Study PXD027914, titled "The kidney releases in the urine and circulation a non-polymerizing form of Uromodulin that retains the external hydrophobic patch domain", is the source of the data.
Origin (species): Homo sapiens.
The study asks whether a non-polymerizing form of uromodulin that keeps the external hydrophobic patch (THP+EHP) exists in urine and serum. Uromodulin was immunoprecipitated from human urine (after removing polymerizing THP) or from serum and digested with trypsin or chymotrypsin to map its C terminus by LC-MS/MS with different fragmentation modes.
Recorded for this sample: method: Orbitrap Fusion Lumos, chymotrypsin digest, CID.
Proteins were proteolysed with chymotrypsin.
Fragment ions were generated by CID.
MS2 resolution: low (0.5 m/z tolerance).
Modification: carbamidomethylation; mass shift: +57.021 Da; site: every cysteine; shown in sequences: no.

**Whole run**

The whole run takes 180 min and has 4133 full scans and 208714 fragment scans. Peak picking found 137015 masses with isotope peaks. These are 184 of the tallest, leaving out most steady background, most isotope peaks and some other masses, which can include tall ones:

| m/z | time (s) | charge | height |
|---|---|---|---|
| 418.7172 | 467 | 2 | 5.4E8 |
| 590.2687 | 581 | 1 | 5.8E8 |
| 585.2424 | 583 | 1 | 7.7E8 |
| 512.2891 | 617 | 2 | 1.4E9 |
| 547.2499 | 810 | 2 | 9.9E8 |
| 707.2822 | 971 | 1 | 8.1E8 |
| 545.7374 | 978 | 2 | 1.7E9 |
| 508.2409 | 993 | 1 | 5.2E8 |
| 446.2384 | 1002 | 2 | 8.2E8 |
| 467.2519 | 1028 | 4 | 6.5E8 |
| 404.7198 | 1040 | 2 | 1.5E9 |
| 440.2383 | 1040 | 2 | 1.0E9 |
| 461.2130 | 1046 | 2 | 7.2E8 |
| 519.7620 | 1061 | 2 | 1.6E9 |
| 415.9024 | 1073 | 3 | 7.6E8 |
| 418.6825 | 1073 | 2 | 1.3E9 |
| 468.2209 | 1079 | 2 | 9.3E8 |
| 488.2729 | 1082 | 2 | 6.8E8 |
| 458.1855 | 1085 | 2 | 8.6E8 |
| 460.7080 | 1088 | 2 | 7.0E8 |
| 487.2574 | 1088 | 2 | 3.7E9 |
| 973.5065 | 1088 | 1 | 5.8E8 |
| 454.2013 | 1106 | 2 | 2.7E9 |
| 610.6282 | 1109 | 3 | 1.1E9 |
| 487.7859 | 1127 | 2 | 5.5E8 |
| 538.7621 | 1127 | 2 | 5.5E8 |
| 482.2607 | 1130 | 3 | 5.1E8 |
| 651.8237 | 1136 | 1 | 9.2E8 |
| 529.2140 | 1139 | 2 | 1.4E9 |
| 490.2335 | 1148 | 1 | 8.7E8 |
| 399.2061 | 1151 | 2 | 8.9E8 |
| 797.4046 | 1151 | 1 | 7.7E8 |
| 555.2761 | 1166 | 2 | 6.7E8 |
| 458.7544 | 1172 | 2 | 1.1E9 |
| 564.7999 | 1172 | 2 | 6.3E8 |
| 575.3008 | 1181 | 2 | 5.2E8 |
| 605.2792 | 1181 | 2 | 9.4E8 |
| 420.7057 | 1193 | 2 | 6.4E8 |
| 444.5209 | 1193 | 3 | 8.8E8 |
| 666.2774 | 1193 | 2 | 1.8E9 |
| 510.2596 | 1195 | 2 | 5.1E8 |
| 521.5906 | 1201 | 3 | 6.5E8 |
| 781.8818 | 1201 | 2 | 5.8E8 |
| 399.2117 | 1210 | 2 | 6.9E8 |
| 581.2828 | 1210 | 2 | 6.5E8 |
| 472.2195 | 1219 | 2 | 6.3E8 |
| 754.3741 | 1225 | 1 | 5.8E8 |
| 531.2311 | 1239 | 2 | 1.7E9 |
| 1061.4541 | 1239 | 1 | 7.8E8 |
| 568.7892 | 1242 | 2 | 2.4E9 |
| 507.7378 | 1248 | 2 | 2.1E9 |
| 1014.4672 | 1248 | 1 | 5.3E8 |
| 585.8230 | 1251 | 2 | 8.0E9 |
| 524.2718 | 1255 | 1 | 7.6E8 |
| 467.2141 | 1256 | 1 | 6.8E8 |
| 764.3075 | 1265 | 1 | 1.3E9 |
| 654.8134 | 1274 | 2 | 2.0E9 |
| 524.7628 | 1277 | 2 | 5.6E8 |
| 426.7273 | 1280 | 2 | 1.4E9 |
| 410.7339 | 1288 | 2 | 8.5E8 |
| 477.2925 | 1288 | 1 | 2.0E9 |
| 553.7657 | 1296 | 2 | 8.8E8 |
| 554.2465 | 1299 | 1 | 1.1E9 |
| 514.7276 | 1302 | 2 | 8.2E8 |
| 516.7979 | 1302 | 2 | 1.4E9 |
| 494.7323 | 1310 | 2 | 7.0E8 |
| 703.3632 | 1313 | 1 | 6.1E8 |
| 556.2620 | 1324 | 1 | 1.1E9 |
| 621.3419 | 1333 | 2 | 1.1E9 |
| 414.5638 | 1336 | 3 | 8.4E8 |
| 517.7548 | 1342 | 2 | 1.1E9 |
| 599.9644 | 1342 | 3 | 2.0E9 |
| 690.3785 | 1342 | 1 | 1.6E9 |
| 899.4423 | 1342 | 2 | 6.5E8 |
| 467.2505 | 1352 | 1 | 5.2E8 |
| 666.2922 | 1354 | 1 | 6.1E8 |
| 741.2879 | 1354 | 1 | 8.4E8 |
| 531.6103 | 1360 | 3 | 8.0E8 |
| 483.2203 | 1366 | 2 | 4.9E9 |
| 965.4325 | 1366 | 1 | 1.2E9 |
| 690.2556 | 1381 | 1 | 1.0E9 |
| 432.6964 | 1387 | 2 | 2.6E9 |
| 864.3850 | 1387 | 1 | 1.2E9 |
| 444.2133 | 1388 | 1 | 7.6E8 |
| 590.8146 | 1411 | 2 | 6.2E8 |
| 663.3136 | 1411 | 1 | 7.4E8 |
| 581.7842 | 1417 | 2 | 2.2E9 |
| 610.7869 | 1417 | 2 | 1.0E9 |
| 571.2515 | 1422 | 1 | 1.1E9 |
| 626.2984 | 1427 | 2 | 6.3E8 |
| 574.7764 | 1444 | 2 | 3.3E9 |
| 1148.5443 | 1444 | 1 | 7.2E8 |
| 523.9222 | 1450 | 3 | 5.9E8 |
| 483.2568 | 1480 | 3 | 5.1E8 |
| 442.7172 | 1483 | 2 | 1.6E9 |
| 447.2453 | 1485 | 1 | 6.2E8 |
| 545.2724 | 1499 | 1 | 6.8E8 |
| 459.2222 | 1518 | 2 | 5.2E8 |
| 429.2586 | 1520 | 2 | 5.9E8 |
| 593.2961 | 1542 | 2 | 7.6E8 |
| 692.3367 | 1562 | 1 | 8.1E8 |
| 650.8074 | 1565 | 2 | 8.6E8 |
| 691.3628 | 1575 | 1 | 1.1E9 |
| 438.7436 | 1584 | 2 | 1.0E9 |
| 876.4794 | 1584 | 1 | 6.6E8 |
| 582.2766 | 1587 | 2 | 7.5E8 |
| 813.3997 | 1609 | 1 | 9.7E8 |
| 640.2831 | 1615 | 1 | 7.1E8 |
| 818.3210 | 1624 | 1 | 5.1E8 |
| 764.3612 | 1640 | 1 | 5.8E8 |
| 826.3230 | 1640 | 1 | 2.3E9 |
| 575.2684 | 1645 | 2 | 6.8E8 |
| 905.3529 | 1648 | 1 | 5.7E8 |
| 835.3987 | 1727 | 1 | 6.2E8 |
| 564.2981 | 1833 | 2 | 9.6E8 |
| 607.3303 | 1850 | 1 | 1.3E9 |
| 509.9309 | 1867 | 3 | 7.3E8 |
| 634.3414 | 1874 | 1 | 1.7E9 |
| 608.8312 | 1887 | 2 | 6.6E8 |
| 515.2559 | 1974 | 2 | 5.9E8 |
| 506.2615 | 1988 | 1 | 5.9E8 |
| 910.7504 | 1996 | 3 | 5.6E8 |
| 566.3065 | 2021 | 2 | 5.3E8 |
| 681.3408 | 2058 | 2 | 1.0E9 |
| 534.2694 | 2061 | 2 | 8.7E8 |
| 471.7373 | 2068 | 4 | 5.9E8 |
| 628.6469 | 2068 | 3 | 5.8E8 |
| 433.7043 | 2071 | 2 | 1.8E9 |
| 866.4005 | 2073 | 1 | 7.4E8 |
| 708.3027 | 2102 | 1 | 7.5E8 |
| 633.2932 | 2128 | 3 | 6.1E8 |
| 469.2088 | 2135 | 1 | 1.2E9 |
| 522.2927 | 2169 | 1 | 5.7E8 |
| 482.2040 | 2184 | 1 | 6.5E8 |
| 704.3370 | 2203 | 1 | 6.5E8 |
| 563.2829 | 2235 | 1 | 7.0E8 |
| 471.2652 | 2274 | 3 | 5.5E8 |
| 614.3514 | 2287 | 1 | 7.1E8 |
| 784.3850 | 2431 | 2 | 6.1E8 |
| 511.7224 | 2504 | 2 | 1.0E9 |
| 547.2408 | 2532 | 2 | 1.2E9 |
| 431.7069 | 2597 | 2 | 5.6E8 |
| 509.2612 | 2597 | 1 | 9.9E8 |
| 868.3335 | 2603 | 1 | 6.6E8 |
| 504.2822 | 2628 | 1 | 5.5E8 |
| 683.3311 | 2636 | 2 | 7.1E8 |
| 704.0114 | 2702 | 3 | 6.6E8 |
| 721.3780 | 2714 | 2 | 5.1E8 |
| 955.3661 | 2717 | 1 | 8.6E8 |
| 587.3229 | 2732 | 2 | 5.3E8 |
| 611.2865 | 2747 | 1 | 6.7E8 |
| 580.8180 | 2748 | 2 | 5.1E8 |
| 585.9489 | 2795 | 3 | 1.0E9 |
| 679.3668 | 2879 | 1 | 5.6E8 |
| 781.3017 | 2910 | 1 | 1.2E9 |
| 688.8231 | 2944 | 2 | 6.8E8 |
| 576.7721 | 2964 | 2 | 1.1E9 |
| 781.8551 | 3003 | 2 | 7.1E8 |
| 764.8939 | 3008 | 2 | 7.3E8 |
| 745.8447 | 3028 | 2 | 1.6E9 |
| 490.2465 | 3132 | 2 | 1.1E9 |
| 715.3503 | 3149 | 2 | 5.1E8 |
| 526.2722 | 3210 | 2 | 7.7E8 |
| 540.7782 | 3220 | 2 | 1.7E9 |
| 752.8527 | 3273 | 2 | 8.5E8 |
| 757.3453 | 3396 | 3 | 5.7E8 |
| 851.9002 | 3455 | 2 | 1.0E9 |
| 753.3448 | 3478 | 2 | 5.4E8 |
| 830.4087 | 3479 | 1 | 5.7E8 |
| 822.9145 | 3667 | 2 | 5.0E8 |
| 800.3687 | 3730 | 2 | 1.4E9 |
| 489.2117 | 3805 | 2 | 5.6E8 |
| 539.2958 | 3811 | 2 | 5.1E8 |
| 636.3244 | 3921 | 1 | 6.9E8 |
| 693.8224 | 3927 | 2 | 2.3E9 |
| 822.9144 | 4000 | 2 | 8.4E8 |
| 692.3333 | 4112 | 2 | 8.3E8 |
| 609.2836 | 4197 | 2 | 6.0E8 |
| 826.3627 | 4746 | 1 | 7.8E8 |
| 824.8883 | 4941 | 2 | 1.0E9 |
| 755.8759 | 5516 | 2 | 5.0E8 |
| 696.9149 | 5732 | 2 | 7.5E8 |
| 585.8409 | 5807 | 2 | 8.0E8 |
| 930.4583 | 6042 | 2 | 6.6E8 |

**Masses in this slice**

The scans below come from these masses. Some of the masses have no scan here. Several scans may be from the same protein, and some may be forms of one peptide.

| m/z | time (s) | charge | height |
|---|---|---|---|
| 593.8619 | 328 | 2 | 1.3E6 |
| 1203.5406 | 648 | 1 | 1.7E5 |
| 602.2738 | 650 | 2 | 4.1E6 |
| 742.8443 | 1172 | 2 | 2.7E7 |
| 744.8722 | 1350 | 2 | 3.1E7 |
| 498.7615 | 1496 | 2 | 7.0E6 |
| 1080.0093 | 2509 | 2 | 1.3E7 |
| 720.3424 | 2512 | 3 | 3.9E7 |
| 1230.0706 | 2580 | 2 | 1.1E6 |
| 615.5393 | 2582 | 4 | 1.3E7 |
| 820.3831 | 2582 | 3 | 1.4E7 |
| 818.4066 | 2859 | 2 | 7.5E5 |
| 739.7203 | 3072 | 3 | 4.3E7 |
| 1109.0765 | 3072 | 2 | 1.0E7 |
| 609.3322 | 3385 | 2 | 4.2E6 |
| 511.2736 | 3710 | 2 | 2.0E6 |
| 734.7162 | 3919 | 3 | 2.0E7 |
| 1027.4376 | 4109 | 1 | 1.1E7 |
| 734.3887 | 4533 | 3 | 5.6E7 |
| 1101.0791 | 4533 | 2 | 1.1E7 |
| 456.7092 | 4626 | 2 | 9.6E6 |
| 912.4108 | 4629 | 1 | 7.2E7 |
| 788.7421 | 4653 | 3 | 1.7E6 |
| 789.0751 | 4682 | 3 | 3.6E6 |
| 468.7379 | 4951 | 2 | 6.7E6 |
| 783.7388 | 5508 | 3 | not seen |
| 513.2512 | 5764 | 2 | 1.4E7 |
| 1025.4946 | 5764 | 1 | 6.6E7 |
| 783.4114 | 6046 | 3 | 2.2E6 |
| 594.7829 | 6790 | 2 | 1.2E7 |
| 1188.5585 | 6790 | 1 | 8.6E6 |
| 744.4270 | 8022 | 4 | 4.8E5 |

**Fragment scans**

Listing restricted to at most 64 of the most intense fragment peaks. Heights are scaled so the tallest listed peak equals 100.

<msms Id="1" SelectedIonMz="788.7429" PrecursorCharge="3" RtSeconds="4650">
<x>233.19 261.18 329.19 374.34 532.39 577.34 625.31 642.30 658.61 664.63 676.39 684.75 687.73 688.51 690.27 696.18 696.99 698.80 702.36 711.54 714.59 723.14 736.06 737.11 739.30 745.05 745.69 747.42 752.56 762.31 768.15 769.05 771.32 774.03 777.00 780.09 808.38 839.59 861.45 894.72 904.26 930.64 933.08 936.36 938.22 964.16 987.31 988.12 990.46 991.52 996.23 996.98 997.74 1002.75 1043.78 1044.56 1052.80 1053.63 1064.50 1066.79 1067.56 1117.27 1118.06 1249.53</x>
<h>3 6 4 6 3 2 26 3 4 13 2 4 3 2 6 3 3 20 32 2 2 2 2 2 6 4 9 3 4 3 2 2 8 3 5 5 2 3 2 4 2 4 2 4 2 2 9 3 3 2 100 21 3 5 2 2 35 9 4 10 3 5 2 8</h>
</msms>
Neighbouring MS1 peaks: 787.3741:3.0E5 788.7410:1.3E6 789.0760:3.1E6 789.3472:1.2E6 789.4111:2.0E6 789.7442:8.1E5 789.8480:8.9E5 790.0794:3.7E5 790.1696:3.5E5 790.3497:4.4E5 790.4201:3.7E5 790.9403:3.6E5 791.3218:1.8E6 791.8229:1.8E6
Call: FILPSEGKM(ox)QQVENGLSEKTL
Match confidence: 99%
Peak annotations: 261.18: b2, 577.34: y5, 664.63: y18^3 or y12-H2O^2, 690.27: y6, 702.36: y19^3, 747.42: y7, 752.56: b13^2, 839.59: y15^2, 861.45: y8, 987.31: y18-H2O^2 or y18-NH3^2, 990.46: y9, 991.52: y9 iso1, 996.23: y18^2, 1052.80: y19^2, 1066.79: b19^2, 1117.27: b20^2

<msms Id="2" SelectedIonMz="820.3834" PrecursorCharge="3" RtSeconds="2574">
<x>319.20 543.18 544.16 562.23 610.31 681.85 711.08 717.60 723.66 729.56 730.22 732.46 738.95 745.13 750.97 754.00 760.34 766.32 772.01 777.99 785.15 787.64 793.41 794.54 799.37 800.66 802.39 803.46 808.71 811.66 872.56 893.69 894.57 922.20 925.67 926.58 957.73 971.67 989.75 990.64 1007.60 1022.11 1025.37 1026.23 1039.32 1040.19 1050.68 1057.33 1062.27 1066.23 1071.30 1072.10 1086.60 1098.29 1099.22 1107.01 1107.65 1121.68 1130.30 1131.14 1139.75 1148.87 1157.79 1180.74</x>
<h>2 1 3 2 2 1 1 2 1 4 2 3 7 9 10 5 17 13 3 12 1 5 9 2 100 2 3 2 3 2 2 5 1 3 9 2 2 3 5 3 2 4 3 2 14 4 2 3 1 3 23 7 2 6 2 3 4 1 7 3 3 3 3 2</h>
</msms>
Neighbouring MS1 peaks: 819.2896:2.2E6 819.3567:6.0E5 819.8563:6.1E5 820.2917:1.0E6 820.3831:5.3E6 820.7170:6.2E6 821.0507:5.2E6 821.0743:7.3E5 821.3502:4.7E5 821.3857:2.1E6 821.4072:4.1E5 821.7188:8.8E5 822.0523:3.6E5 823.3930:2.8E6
Call: VTSETVVRVPM(ox)M(ox)SREDQYHY
Match confidence: 99%
Peak annotations: 745.13: y11^2, 760.34: b19^3, 922.20: y14^2, 925.67: b16^2, 989.75: b17^2, 1022.11: y16^2, 1071.30: b18^2, 1139.75: b19^2

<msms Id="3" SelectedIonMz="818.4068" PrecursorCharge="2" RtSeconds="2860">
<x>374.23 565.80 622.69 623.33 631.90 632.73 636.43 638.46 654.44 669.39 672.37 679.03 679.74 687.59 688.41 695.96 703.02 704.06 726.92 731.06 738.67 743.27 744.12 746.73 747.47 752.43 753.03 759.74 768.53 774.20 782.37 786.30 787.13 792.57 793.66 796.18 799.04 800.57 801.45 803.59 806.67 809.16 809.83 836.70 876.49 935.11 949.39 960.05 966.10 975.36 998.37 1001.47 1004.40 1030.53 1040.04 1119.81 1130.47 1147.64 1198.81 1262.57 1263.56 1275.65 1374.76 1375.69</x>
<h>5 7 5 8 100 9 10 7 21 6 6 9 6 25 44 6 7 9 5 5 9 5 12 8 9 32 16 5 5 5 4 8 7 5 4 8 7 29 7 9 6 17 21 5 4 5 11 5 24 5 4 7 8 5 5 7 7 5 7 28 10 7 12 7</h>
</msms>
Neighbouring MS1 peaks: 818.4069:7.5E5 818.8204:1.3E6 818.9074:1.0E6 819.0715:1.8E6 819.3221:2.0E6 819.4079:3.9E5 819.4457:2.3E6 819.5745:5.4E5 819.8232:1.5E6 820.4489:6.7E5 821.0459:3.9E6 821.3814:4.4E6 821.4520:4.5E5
Against scan 1, this peptide measures about 728.41 Da lighter. Recurring here: that scan's b13^2. Moved by the same mass, divided by the ion's charge: that scan's y18^2 to 631.90 (y11^2 here), y19^2 to 688.41 (y12^2 here).
Call: FILPSEGKM(ox)QQVEN
Match confidence: 98%
Peak annotations: 374.23: b3, 631.90: y11^2, 669.39: b6-H2O, 687.59: b6, 688.41: y12^2, 752.43: b13^2, 809.16: prec-H2O^2, 949.39: y8, 1001.47: b9-H2O, 1130.47: b10-NH3, 1262.57: y11, 1263.56: y11 iso1, 1275.65: b11, 1374.76: b12

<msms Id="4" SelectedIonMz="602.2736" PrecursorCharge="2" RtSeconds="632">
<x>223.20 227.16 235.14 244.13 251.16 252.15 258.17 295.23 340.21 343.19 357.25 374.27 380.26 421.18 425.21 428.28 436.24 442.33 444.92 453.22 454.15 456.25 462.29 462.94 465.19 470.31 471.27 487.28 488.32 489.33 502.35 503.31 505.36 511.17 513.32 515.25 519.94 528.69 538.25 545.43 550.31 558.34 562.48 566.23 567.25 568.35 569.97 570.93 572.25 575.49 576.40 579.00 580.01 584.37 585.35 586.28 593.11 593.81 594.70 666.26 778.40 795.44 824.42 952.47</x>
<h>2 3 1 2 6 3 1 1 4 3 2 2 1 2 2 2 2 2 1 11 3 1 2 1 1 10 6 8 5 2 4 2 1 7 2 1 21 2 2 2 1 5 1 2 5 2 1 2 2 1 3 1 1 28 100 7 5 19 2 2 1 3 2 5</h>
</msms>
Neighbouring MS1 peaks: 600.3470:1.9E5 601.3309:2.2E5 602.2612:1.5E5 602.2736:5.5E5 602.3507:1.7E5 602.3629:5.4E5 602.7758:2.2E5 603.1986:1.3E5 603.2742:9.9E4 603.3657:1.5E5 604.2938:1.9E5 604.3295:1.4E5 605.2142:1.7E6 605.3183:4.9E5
Call: NHKGTQEQDF
Match confidence: 99%
Peak annotations: 453.22: b8-H2O^2, 519.94: b9^2, 545.43: y9^2, 795.44: b7, 952.47: y8

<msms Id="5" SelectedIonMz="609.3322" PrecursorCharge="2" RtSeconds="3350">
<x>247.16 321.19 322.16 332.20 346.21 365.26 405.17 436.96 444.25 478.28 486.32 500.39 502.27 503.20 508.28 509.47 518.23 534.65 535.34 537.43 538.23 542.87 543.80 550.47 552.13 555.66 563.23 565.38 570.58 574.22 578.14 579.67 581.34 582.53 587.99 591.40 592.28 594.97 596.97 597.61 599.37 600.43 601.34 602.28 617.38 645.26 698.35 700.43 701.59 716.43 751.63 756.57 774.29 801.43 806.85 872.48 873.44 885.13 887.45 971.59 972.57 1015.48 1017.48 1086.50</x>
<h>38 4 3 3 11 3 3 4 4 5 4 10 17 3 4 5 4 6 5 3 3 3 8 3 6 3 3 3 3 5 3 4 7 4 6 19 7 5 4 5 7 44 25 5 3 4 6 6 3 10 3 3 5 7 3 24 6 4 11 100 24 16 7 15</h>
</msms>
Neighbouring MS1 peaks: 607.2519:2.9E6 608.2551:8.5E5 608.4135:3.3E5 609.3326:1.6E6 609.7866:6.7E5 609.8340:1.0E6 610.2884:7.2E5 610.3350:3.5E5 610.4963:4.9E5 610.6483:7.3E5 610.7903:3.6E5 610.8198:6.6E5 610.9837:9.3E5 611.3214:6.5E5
Call: VTSETVVRVPM
Match confidence: 99%
Peak annotations: 247.16: y2, 346.21: y3, 502.27: y4, 503.20: y4 iso1, 518.23: b5, 599.37: b6-H2O, 600.43: prec-H2O^2, 601.34: y5, 602.28: y5 iso1, 617.38: b6, 698.35: b7-H2O, 700.43: y6, 701.59: y6 iso1, 716.43: b7, 801.43: y7, 872.48: b8, 873.44: b8 iso1, 971.59: b9, 972.57: b9 iso1, 1017.48: y9

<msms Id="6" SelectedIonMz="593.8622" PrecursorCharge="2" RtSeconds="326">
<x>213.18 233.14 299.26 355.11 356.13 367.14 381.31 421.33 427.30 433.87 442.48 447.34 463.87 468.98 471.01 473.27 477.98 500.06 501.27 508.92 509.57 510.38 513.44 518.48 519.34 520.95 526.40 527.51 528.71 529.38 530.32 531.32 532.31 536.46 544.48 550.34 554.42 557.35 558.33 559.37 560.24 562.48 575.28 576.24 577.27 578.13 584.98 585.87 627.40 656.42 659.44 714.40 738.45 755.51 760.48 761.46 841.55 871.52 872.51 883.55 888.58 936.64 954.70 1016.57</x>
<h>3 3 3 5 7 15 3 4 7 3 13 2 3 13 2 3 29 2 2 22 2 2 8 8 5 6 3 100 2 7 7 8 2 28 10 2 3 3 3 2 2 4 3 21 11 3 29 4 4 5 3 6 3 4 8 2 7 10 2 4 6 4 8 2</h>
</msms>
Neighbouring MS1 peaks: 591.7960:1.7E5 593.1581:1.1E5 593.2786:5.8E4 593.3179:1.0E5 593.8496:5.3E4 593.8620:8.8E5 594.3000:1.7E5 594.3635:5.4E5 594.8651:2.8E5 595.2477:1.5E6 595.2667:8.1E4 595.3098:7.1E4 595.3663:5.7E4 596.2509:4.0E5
Call: VAKQTKGKIVD
Match confidence: 99%
Peak annotations: 233.14: y2, 299.26: b3, 427.30: b4, 468.98: b9-H2O^2, 477.98: b9^2, 508.92: y9^2, 510.38: b5-H2O, 527.51: b10^2, 531.32: y5, 532.31: y5 iso1, 544.48: y10^2, 584.98: prec-H2O^2, 656.42: b6, 659.44: y6, 760.48: y7, 761.46: y7 iso1, 841.55: b8, 871.52: y8-NH3, 872.51: y8-NH3 iso1, 888.58: y8, 936.64: b9-H2O, 954.70: b9, 1016.57: y9

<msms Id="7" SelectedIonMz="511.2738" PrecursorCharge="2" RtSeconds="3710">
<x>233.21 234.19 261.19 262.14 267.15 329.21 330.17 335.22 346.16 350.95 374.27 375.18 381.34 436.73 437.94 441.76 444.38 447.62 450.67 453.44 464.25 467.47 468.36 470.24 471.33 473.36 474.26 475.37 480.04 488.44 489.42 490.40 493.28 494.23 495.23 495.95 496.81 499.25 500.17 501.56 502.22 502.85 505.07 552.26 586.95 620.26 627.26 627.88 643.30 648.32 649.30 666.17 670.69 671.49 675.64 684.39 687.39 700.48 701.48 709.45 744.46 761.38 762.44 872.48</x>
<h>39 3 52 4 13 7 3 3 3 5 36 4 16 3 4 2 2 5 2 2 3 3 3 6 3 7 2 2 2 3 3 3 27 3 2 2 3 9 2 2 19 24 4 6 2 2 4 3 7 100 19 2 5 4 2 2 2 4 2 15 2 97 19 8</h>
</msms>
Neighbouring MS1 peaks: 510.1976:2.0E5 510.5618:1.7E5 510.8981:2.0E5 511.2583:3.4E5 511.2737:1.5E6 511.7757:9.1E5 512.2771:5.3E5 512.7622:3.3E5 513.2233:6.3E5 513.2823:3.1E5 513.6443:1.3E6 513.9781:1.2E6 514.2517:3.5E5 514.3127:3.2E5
Relative to scan 3, this peptide measures about 614.27 Da lighter. Recurring here: that scan's b3 and b6. Shifted by that mass, divided by the ion's charge: scan 3's y8 to 335.22 (y3 here), y11 to 648.32 (y6 here), y12^2 to 381.34 (y7^2 here).
Call: FILPSEGKM
Match confidence: 99%
Peak annotations: 233.21: a2, 261.19: b2, 267.15: y5-H2O^2, 335.22: y3, 346.16: a3, 374.27: b3, 375.18: b3 iso1, 381.34: y7^2, 464.25: y4, 471.33: b4, 502.22: prec-H2O^2, 648.32: y6, 649.30: y6 iso1, 687.39: b6, 761.38: y7, 762.44: y7 iso1, 872.48: b8

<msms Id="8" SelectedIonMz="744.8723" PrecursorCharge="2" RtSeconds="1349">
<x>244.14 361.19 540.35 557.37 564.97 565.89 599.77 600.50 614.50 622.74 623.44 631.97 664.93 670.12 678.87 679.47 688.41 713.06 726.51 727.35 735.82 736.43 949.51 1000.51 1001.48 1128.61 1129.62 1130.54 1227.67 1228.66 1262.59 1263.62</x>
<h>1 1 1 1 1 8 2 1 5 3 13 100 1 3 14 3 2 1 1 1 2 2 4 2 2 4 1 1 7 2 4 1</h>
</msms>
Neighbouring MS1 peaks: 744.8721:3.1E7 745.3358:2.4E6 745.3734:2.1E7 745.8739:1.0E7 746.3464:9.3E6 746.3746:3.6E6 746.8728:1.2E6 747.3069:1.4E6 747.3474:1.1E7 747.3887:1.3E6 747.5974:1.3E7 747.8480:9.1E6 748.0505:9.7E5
Compared with scan 3, the neutral mass is about 147.07 Da lighter. The peaks in common include scan 3's y8, y11 and y11^2. Shifted by that mass, divided by the ion's charge: scan 3's b6 to 540.35 (b5 here), b11 to 1128.61 (b10 here), b12 to 1227.67 (b11 here), b13^2 to 678.87 (b12^2 here).
Call: ILPSEGKM(ox)QQVEN
Match confidence: 99%
Peak annotations: 361.19: y3, 540.35: b5, 614.50: b11^2, 622.74: y11-H2O^2, 631.97: y11^2, 678.87: b12^2, 949.51: y8, 1000.51: b9, 1128.61: b10, 1129.62: b10 iso1, 1227.67: b11, 1228.66: b11 iso1, 1262.59: y11, 1263.62: y11 iso1

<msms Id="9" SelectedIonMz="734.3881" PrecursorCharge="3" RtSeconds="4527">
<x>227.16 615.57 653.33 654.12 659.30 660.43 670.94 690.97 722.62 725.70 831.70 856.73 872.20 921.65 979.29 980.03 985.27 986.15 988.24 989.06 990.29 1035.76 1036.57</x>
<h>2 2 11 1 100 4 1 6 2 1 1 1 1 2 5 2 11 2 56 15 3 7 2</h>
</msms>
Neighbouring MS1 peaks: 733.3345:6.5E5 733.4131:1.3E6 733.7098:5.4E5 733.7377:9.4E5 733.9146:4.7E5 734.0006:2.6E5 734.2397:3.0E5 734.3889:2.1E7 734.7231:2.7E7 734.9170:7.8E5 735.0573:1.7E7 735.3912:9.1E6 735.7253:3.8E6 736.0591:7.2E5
Call: ILPSEGKMQQVENGLSEKTL
Match confidence: 90%
Peak annotations: 653.33: y18-H2O^3, 659.30: y18^3, 979.29: y18-H2O^2, 985.27: b18^2, 988.24: y18^2

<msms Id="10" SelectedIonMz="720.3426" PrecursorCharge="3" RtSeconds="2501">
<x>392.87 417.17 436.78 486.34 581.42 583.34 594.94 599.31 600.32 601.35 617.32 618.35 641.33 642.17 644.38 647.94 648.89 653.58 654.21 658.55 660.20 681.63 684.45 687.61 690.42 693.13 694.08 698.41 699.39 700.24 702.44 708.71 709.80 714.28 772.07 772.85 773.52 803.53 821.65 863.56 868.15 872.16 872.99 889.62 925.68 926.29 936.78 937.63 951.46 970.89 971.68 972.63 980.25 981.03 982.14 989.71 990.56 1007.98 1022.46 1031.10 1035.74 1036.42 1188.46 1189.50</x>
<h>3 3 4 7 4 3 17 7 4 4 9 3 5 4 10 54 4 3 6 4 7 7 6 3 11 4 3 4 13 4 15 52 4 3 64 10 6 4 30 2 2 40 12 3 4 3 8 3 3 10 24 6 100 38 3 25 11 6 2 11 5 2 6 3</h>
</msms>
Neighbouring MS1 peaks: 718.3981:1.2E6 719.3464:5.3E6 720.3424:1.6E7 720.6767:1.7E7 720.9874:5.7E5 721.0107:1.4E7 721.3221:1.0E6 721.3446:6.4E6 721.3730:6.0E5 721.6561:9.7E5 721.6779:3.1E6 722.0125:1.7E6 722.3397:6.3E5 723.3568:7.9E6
Relative to scan 2, this peptide measures about 300.12 Da lighter. The peaks in common include that scan's b16^2 and b17^2. Shifted by that mass, divided by the ion's charge: scan 2's y11^2 to 594.94 (y9^2 here), y14^2 to 772.07 (y12^2 here), y16^2 to 872.16 (y14^2 here).
Call: VTSETVVRVPM(ox)M(ox)SREDQY
Match confidence: 99%
Peak annotations: 417.17: b4, 486.34: b9^2, 594.94: y9^2, 617.32: b6, 618.35: b6 iso1, 644.38: y10^2, 698.41: b7-H2O, 772.07: y12^2, 803.53: b14^2, 821.65: y13^2, 868.15: b15^2, 872.16: y14^2, 925.68: b16^2, 970.89: y16-H2O^2, 971.68: b9, 972.63: b9 iso1, 980.25: y16^2, 989.71: b17^2, 1188.46: y9, 1189.50: y9 iso1

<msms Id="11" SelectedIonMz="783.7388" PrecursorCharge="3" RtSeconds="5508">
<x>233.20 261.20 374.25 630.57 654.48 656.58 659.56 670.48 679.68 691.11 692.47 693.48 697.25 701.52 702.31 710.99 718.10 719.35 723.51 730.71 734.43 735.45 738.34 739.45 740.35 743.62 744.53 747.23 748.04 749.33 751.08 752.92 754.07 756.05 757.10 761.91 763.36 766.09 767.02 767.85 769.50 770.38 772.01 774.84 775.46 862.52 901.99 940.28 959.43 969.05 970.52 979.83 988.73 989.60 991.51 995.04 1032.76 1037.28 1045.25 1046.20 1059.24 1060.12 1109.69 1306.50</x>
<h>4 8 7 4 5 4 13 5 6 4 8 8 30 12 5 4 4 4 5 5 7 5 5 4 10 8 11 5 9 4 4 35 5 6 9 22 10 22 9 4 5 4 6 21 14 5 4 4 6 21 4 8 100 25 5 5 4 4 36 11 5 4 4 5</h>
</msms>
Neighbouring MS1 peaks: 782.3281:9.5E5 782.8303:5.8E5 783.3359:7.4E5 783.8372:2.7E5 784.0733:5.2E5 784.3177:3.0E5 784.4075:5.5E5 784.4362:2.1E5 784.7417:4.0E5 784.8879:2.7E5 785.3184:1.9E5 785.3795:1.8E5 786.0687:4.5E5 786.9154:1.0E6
Against scan 1, the neutral mass is about 15.01 Da lighter. Recurring here: that scan's b2. Shifted by that mass, divided by the ion's charge: that scan's b19^2 to 1059.24, b20^2 to 1109.69, y18^2 to 988.73, y19^2 to 1045.25, y19^3 to 697.25.
Call: FILPSEGKMQQVEN(deam)GLSEKTL
Match confidence: 90%
Peak annotations: 261.20: b2, 374.25: b3, 630.57: b11^2, 659.56: y18^3, 697.25: y19^3, 740.35: b20^3, 744.53: b13^2 or b7, 862.52: y8, 979.83: y18-H2O^2 or y18-NH3^2, 988.73: y18^2, 991.51: y9, 995.04: b18^2, 1045.25: y19^2, 1059.24: b19^2, 1109.69: b20^2

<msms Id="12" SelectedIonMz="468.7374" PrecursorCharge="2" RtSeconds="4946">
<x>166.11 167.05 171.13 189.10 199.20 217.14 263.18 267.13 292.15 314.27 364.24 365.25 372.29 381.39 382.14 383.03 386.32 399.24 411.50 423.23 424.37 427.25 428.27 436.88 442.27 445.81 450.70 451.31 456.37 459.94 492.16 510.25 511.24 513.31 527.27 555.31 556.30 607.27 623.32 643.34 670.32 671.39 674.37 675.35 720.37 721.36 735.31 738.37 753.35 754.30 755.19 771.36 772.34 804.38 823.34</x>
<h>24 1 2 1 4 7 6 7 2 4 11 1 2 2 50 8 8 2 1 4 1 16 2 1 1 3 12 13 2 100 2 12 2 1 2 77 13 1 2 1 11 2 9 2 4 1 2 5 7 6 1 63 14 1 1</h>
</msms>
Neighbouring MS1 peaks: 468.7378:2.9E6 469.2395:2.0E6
Call: VVDLQDTF
Match confidence: 99%
Peak annotations: 166.11: y1, 199.20: b2, 267.13: y2, 314.27: b3, 364.24: y3-H2O, 365.25: y3-H2O iso1, 382.14: y3, 383.03: y3 iso1, 399.24: a4, 427.25: b4, 428.27: b4 iso1, 459.94: prec-H2O^2, 492.16: y4-H2O, 510.25: y4, 511.24: y4 iso1, 555.31: b5, 556.30: b5 iso1, 623.32: y5, 670.32: b6, 671.39: b6 iso1, 720.37: y6-H2O, 738.37: y6, 753.35: b7-H2O, 771.36: b7, 772.34: b7 iso1

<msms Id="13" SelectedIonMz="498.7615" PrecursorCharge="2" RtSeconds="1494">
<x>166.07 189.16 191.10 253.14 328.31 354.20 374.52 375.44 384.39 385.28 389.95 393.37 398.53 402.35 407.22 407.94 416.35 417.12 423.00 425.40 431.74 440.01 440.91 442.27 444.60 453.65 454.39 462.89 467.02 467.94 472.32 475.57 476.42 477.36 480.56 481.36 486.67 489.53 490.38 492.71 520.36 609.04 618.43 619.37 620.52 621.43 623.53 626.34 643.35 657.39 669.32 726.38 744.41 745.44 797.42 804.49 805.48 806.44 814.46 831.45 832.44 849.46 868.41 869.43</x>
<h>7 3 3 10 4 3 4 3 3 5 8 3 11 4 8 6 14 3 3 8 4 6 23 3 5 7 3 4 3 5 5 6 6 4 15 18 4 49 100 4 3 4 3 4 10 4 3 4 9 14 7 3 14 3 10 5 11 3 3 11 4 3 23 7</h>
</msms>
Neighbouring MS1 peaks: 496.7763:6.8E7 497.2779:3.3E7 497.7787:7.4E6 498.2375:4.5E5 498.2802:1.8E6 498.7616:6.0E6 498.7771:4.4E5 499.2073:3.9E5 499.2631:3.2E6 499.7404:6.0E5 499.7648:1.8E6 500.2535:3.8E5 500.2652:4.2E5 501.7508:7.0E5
Call: KAKWETSF
Match confidence: 99%
Peak annotations: 166.07: y1, 253.14: y2, 328.31: b3, 354.20: y3, 416.35: b7^2, 489.53: prec-H2O^2, 626.34: b5-NH3, 643.35: b5, 669.32: y5, 726.38: b6-H2O, 744.41: b6, 745.44: b6 iso1, 797.42: y6, 814.46: b7-NH3, 831.45: b7, 832.44: b7 iso1, 868.41: y7, 869.43: y7 iso1

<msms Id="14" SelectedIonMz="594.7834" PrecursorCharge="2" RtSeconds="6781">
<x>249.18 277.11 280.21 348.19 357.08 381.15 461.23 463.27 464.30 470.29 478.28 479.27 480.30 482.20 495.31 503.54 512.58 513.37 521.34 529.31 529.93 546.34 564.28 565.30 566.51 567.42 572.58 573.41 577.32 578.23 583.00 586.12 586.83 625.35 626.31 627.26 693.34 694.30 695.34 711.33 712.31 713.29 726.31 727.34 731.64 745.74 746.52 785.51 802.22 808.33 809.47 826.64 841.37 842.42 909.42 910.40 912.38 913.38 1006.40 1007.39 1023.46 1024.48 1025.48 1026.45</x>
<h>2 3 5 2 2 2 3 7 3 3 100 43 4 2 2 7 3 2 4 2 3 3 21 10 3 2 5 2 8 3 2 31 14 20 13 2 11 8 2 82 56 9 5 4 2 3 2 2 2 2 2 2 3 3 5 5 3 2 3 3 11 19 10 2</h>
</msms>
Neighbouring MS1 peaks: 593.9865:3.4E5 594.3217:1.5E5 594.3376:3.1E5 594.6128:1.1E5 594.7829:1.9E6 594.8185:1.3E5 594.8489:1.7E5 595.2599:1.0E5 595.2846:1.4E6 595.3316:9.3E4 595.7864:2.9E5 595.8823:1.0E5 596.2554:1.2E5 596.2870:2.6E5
Call: YLADTFPTNF
Match confidence: 99%
Peak annotations: 249.18: a2, 277.11: b2, 280.21: y2, 348.19: b3, 381.15: y3, 461.23: y4-NH3, 463.27: b4, 478.28: y4, 479.27: y4 iso1, 546.34: b5-H2O, 564.28: b5, 565.30: b5 iso1, 586.12: prec-H2O^2, 625.35: y5, 693.34: b6-H2O, 711.33: b6, 726.31: y6, 841.37: y7, 909.42: b8, 912.38: y8, 1006.40: b9-NH3, 1007.39: y9-H2O, 1023.46: b9, 1025.48: y9, 1026.45: y9 iso1

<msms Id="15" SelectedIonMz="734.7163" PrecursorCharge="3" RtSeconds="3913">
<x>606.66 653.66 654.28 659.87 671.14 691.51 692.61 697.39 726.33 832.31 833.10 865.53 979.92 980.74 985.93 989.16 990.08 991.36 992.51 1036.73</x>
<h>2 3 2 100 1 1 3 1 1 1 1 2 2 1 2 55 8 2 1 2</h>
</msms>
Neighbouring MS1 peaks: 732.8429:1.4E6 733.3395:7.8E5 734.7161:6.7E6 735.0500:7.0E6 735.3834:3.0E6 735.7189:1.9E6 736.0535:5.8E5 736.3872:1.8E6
Call: ILPSEGKMQQVEN(deam)GLSEKTL
Match confidence: 35%
Other candidates: none of these (prob. 65%)
Peak annotations: -

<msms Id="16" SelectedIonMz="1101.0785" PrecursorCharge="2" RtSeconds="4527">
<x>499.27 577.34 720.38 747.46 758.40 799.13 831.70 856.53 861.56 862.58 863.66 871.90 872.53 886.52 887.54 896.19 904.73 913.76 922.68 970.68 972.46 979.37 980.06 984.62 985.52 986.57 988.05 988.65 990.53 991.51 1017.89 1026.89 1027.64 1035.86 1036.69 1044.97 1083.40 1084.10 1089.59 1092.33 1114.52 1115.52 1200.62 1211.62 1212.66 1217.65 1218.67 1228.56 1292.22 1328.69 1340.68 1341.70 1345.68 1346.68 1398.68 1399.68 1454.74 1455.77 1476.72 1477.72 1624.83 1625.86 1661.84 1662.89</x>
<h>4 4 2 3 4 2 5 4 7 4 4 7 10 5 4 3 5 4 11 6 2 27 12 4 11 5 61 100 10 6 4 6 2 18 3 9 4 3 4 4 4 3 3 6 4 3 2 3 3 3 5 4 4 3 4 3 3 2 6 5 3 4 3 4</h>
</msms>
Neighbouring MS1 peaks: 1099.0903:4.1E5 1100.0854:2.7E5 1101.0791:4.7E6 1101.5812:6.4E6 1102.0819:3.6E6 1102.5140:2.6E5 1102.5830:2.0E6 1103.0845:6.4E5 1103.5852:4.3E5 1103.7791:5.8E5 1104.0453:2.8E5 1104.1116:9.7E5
Compared with scan 1, this peptide measures about 163.06 Da lighter. Shared peaks include scan 1's y5, y7, y8 and y9.
Call: ILPSEGKMQQVENGLSEKTL
Match confidence: 99%
Peak annotations: 577.34: y5, 747.46: y7, 856.53: b8, 861.56: y8, 862.58: y8 iso1, 972.46: y9-H2O, 979.37: y18-H2O^2 or y18-NH3^2, 984.62: b9, 988.05: y18^2, 990.53: y9, 991.51: y9 iso1, 1035.86: b19^2 or y19-H2O^2, 1044.97: y19^2, 1089.59: y10, 1200.62: y11-NH3, 1211.62: b11, 1212.66: b11 iso1, 1217.65: y11, 1218.67: y11 iso1, 1328.69: y12-NH3, 1340.68: b12, 1341.70: b12 iso1, 1345.68: y12, 1346.68: y12 iso1, 1454.74: b13, 1455.77: b13 iso1, 1476.72: y13, 1477.72: y13 iso1, 1624.83: b15, 1661.84: y15, 1662.89: y15 iso1

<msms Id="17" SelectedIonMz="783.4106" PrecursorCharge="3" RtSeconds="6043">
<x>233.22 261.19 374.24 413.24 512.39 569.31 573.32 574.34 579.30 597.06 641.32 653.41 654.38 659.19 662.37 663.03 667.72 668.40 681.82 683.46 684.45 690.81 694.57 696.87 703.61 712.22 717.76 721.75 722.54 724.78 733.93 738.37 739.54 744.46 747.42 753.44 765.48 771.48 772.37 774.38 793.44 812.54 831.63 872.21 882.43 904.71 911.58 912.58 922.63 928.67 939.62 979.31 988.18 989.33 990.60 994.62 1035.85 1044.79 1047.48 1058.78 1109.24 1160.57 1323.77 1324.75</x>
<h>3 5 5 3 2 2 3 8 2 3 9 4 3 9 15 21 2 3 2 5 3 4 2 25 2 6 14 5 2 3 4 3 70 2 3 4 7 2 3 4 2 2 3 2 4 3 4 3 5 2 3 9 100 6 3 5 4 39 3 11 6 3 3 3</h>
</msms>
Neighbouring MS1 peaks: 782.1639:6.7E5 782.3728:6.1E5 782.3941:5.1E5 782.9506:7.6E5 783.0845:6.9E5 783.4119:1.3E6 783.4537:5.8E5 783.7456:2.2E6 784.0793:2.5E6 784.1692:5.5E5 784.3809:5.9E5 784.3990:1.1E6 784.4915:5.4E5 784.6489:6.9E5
Against scan 11, this peptide measures about 0.98 Da lighter. Recurring here: scan 11's b2, b18^2, b19^2, b20^2, y18^3, y19^2 and y19^3.
Call: FILPSEGKMQQVENGLSEKTL
Match confidence: 99%
Peak annotations: 261.19: b2, 659.19: y18^3, 696.87: y19^3, 747.42: y7, 831.63: y15^2, 939.62: y17^2, 979.31: y18-H2O^2 or y18-NH3^2, 988.18: y18^2, 990.60: y9, 994.62: b18^2, 1044.79: y19^2, 1058.78: b19^2, 1109.24: b20^2

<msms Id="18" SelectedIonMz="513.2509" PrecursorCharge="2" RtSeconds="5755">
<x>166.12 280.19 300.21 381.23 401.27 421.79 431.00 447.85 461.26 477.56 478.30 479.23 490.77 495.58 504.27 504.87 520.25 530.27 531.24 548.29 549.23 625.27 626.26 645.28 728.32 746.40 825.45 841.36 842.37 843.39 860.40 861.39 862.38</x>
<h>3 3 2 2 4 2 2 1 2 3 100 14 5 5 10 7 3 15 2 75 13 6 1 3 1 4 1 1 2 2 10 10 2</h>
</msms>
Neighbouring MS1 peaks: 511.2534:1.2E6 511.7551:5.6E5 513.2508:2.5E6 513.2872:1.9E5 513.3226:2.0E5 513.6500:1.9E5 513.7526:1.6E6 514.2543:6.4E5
Relative to scan 14, the neutral mass is about 163.07 Da lighter. Shared peaks include that scan's y2, y3, y4 and y5. Moved by the same mass: scan 14's b4 to 300.21 (b3 here), b5 to 401.27 (b4 here), b6 to 548.29 (b5 here), b8 to 746.40 (b7 here), b9 to 860.40 (b8 here).
Call: LADTFPTNF
Match confidence: 99%
Peak annotations: 166.12: y1, 280.19: y2, 300.21: b3, 381.23: y3, 401.27: b4, 478.30: y4, 479.23: y4 iso1, 504.27: prec-H2O^2, 520.25: a5, 530.27: b5-H2O, 531.24: b5-H2O iso1, 548.29: b5, 549.23: b5 iso1, 625.27: y5, 626.26: y5 iso1, 645.28: b6, 746.40: b7, 843.39: b8-NH3, 860.40: b8

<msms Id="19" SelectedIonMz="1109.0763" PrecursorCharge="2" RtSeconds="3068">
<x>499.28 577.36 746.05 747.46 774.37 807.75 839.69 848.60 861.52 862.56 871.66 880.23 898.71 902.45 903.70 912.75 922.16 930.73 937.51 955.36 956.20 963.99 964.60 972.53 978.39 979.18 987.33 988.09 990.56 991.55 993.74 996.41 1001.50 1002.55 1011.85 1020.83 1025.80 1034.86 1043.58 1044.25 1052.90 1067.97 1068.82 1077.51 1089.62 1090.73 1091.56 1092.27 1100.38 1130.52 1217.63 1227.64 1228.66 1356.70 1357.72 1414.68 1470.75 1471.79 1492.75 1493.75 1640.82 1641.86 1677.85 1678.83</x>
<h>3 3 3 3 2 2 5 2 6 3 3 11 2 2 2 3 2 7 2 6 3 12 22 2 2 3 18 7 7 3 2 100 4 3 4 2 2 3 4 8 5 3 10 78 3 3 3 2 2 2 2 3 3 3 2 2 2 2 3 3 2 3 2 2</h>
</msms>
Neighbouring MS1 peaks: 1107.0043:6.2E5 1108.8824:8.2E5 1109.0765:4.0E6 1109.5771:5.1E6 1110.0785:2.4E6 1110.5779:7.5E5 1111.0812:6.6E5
Compared with scan 16, the neutral mass is about 16.00 Da heavier. The peaks in common include that scan's y5, y7, y8, y9, y10 and y11. Moved by the same mass: that scan's b11 to 1227.64, b12 to 1356.70, b13 to 1470.75, b15 to 1640.82, y13 to 1492.75.
Call: ILPSEGKM(ox)QQVENGLSEKTL
Match confidence: 99%
Peak annotations: 577.36: y5, 747.46: y7, 861.52: y8, 862.56: y8 iso1, 987.33: y18-H2O^2, 990.56: y9, 991.55: y9 iso1, 996.41: y18^2, 1089.62: y10, 1090.73: y10 iso1, 1217.63: y11, 1227.64: b11, 1228.66: b11 iso1, 1356.70: b12, 1357.72: b12 iso1, 1470.75: b13, 1471.79: b13 iso1, 1492.75: y13, 1493.75: y13 iso1, 1640.82: b15, 1677.85: y15, 1678.83: y15 iso1

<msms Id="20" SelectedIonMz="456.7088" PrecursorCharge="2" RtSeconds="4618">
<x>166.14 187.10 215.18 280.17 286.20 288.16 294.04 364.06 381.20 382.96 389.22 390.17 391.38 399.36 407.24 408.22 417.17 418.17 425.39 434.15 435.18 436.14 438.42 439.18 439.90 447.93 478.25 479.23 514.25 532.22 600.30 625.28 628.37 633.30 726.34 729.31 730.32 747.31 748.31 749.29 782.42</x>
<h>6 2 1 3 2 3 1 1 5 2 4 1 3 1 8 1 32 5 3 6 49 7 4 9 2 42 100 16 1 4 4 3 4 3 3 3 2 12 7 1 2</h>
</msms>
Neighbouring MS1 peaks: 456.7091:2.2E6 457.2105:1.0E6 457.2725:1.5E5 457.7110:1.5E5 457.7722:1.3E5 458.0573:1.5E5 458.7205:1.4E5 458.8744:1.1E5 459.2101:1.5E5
Relative to scan 18, this peptide measures about 113.08 Da lighter. Shared peaks include that scan's y1, y2, y3, y4 and y5. Shifted by that mass: scan 18's b3 to 187.10 (b2 here), b4 to 288.16 (b3 here), b5 to 435.18 (b4 here), b6 to 532.22 (b5 here), b7 to 633.30 (b6 here).
Call: ADTFPTNF
Match confidence: 99%
Peak annotations: 166.14: y1, 187.10: b2, 280.17: y2, 288.16: b3, 381.20: y3, 407.24: a4, 417.17: b4-H2O, 418.17: b4-H2O iso1, 435.18: b4, 436.14: b4 iso1, 447.93: prec-H2O^2, 478.25: y4, 479.23: y4 iso1, 514.25: b5-H2O, 532.22: b5, 625.28: y5, 633.30: b6, 726.34: y6, 729.31: b7-H2O, 747.31: b7, 748.31: b7 iso1

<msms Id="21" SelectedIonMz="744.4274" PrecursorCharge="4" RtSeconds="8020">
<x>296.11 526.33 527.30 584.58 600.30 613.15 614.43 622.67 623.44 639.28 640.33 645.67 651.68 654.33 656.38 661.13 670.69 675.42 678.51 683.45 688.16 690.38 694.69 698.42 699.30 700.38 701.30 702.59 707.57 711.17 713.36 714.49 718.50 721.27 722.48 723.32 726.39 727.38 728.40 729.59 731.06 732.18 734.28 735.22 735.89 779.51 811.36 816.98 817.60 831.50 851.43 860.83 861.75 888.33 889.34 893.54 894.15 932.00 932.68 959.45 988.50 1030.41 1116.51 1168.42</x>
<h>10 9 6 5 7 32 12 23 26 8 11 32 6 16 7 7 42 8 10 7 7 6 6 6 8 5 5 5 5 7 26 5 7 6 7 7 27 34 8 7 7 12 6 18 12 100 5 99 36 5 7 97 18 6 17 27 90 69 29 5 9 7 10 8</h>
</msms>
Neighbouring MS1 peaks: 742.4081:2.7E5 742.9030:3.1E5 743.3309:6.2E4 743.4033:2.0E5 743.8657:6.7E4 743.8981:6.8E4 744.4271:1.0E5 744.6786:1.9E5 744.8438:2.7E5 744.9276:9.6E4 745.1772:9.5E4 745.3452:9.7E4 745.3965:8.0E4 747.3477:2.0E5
Call: VAKQTKGKIVDLLKNLDSNAVVIMVNY at M+1
Match confidence: 90%
Peak annotations: 296.11: y2, 526.33: y4, 622.67: b17^3, 639.28: y5, 656.38: b6, 713.36: b7, 714.49: b7 iso1, 779.51: b22^3, 816.98: b23^3, 860.83: b24^3, 893.54: b25^3, 932.00: b26^3, 1168.42: b22^2

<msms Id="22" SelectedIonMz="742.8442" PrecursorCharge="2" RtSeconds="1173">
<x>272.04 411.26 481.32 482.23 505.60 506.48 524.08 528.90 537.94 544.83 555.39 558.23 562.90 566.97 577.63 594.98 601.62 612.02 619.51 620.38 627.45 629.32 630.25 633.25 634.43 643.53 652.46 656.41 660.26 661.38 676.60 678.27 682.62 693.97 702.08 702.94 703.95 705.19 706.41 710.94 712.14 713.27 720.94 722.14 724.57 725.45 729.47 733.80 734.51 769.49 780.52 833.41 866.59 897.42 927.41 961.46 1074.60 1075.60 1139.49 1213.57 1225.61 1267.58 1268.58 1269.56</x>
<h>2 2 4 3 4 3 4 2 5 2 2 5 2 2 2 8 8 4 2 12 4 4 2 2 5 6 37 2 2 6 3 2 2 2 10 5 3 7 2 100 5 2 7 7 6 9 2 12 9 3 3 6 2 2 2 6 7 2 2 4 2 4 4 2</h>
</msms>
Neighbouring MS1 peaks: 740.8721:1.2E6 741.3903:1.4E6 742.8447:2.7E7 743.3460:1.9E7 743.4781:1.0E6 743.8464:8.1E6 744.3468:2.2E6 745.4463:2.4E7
Call: RDSAGAM(ox)KQINDY
Match confidence: 99%
Peak annotations: 411.26: y3, 558.23: b6, 594.98: b11^2, 652.46: b12^2 or y5, 705.19: b7, 733.80: prec-H2O^2, 780.52: y6, 833.41: b8, 927.41: y7, 961.46: b9, 1074.60: b10, 1075.60: b10 iso1, 1213.57: y11

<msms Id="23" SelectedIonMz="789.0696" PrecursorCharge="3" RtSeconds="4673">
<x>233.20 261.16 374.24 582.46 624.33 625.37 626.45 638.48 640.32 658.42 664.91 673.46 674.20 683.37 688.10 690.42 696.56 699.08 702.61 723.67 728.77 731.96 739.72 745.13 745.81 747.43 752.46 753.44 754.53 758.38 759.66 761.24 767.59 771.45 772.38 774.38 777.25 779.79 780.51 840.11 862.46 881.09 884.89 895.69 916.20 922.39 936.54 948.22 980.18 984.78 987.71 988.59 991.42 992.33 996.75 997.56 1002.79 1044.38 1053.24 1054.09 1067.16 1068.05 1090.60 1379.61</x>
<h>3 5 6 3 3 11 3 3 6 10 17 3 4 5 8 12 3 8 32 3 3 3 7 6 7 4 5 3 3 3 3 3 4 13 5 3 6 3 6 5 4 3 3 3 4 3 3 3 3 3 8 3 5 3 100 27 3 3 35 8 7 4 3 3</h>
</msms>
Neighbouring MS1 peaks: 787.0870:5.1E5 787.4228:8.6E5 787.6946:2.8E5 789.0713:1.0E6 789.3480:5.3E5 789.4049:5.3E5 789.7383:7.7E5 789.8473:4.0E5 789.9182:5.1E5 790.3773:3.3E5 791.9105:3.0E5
Relative to scan 1, the neutral mass is about 0.98 Da heavier. The peaks in common include that scan's b2, b13^2, b19^2, y6, y19^2 and y19^3.
Call: FILPSEGKM(ox)QQVEN(deam)GLSEKTL
Match confidence: 98%
Peak annotations: 261.16: b2, 638.48: b11^2, 664.91: y18^3 or y12-H2O^2, 688.10: b12^2, 690.42: y6, 702.61: y19^3, 752.46: b13^2, 840.11: y15^2, 862.46: y8, 948.22: y17^2, 991.42: y9, 992.33: y9 iso1, 996.75: y18^2, 1053.24: y19^2, 1067.16: b19^2, 1090.60: y10

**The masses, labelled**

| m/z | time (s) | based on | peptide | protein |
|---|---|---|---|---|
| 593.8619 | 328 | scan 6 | VAKQTKGKIVD | SERPINA5 |
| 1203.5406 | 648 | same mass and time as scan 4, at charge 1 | NHKGTQEQDF | SERPINA5 |
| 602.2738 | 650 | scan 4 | NHKGTQEQDF | SERPINA5 |
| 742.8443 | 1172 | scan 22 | RDSAGAM(ox)KQINDY | SERPINA5 |
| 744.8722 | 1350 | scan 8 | ILPSEGKM(ox)QQVEN | SERPINA5 |
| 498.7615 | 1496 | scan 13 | KAKWETSF | SERPINA5 |
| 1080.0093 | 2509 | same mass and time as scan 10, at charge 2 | VTSETVVRVPM(ox)M(ox)SREDQY | SERPINA5 |
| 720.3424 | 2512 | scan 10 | VTSETVVRVPM(ox)M(ox)SREDQY | SERPINA5 |
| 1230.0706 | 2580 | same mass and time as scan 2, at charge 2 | VTSETVVRVPM(ox)M(ox)SREDQYHY | SERPINA5 |
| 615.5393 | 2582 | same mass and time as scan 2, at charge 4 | VTSETVVRVPM(ox)M(ox)SREDQYHY | SERPINA5 |
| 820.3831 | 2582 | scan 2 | VTSETVVRVPM(ox)M(ox)SREDQYHY | SERPINA5 |
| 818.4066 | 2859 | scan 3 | FILPSEGKM(ox)QQVEN | SERPINA5 |
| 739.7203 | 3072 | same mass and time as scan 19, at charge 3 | ILPSEGKM(ox)QQVENGLSEKTL | SERPINA5 |
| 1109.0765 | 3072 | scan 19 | ILPSEGKM(ox)QQVENGLSEKTL | SERPINA5 |
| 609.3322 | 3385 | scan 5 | VTSETVVRVPM | SERPINA5 |
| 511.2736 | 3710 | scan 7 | FILPSEGKM | SERPINA5 |
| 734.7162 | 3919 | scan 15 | ILPSEGKMQQVEN(deam)GLSEKTL (only a guess) | SERPINA5, if the peptide is right |
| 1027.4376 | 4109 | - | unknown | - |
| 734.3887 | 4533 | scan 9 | ILPSEGKMQQVENGLSEKTL | SERPINA5 |
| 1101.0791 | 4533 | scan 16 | ILPSEGKMQQVENGLSEKTL | SERPINA5 |
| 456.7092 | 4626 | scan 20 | ADTFPTNF | SERPINA5 |
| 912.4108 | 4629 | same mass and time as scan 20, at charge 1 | ADTFPTNF | SERPINA5 |
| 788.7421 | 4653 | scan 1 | FILPSEGKM(ox)QQVENGLSEKTL | SERPINA5 |
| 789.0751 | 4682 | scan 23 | FILPSEGKM(ox)QQVEN(deam)GLSEKTL | SERPINA5 |
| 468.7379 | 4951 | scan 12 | VVDLQDTF | SERPINA5 |
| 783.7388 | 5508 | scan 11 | FILPSEGKMQQVEN(deam)GLSEKTL | SERPINA5 |
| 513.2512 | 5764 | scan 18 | LADTFPTNF | SERPINA5 |
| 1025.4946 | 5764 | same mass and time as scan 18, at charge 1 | LADTFPTNF | SERPINA5 |
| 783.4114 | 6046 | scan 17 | FILPSEGKMQQVENGLSEKTL | SERPINA5 |
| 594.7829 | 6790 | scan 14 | YLADTFPTNF | SERPINA5 |
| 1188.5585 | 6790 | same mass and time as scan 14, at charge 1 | YLADTFPTNF | SERPINA5 |
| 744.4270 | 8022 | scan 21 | VAKQTKGKIVDLLKNLDSNAVVIMVNY at M+1 | SERPINA5 |

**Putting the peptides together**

- Scans 1, 2, 3, 4, 5, 6, 7, 8, 9, 10, 11, 12, 13, 14, 16, 17, 18, 19, 20, 21, 22 and 23: 17 peptides of Plasma serine protease inhibitor (SERPINA5, P05154). These scans cover residues 138-145, 153-202, 206-223, 225-244 and 267-287 of its 406 residues. Scan 15 may belong here too.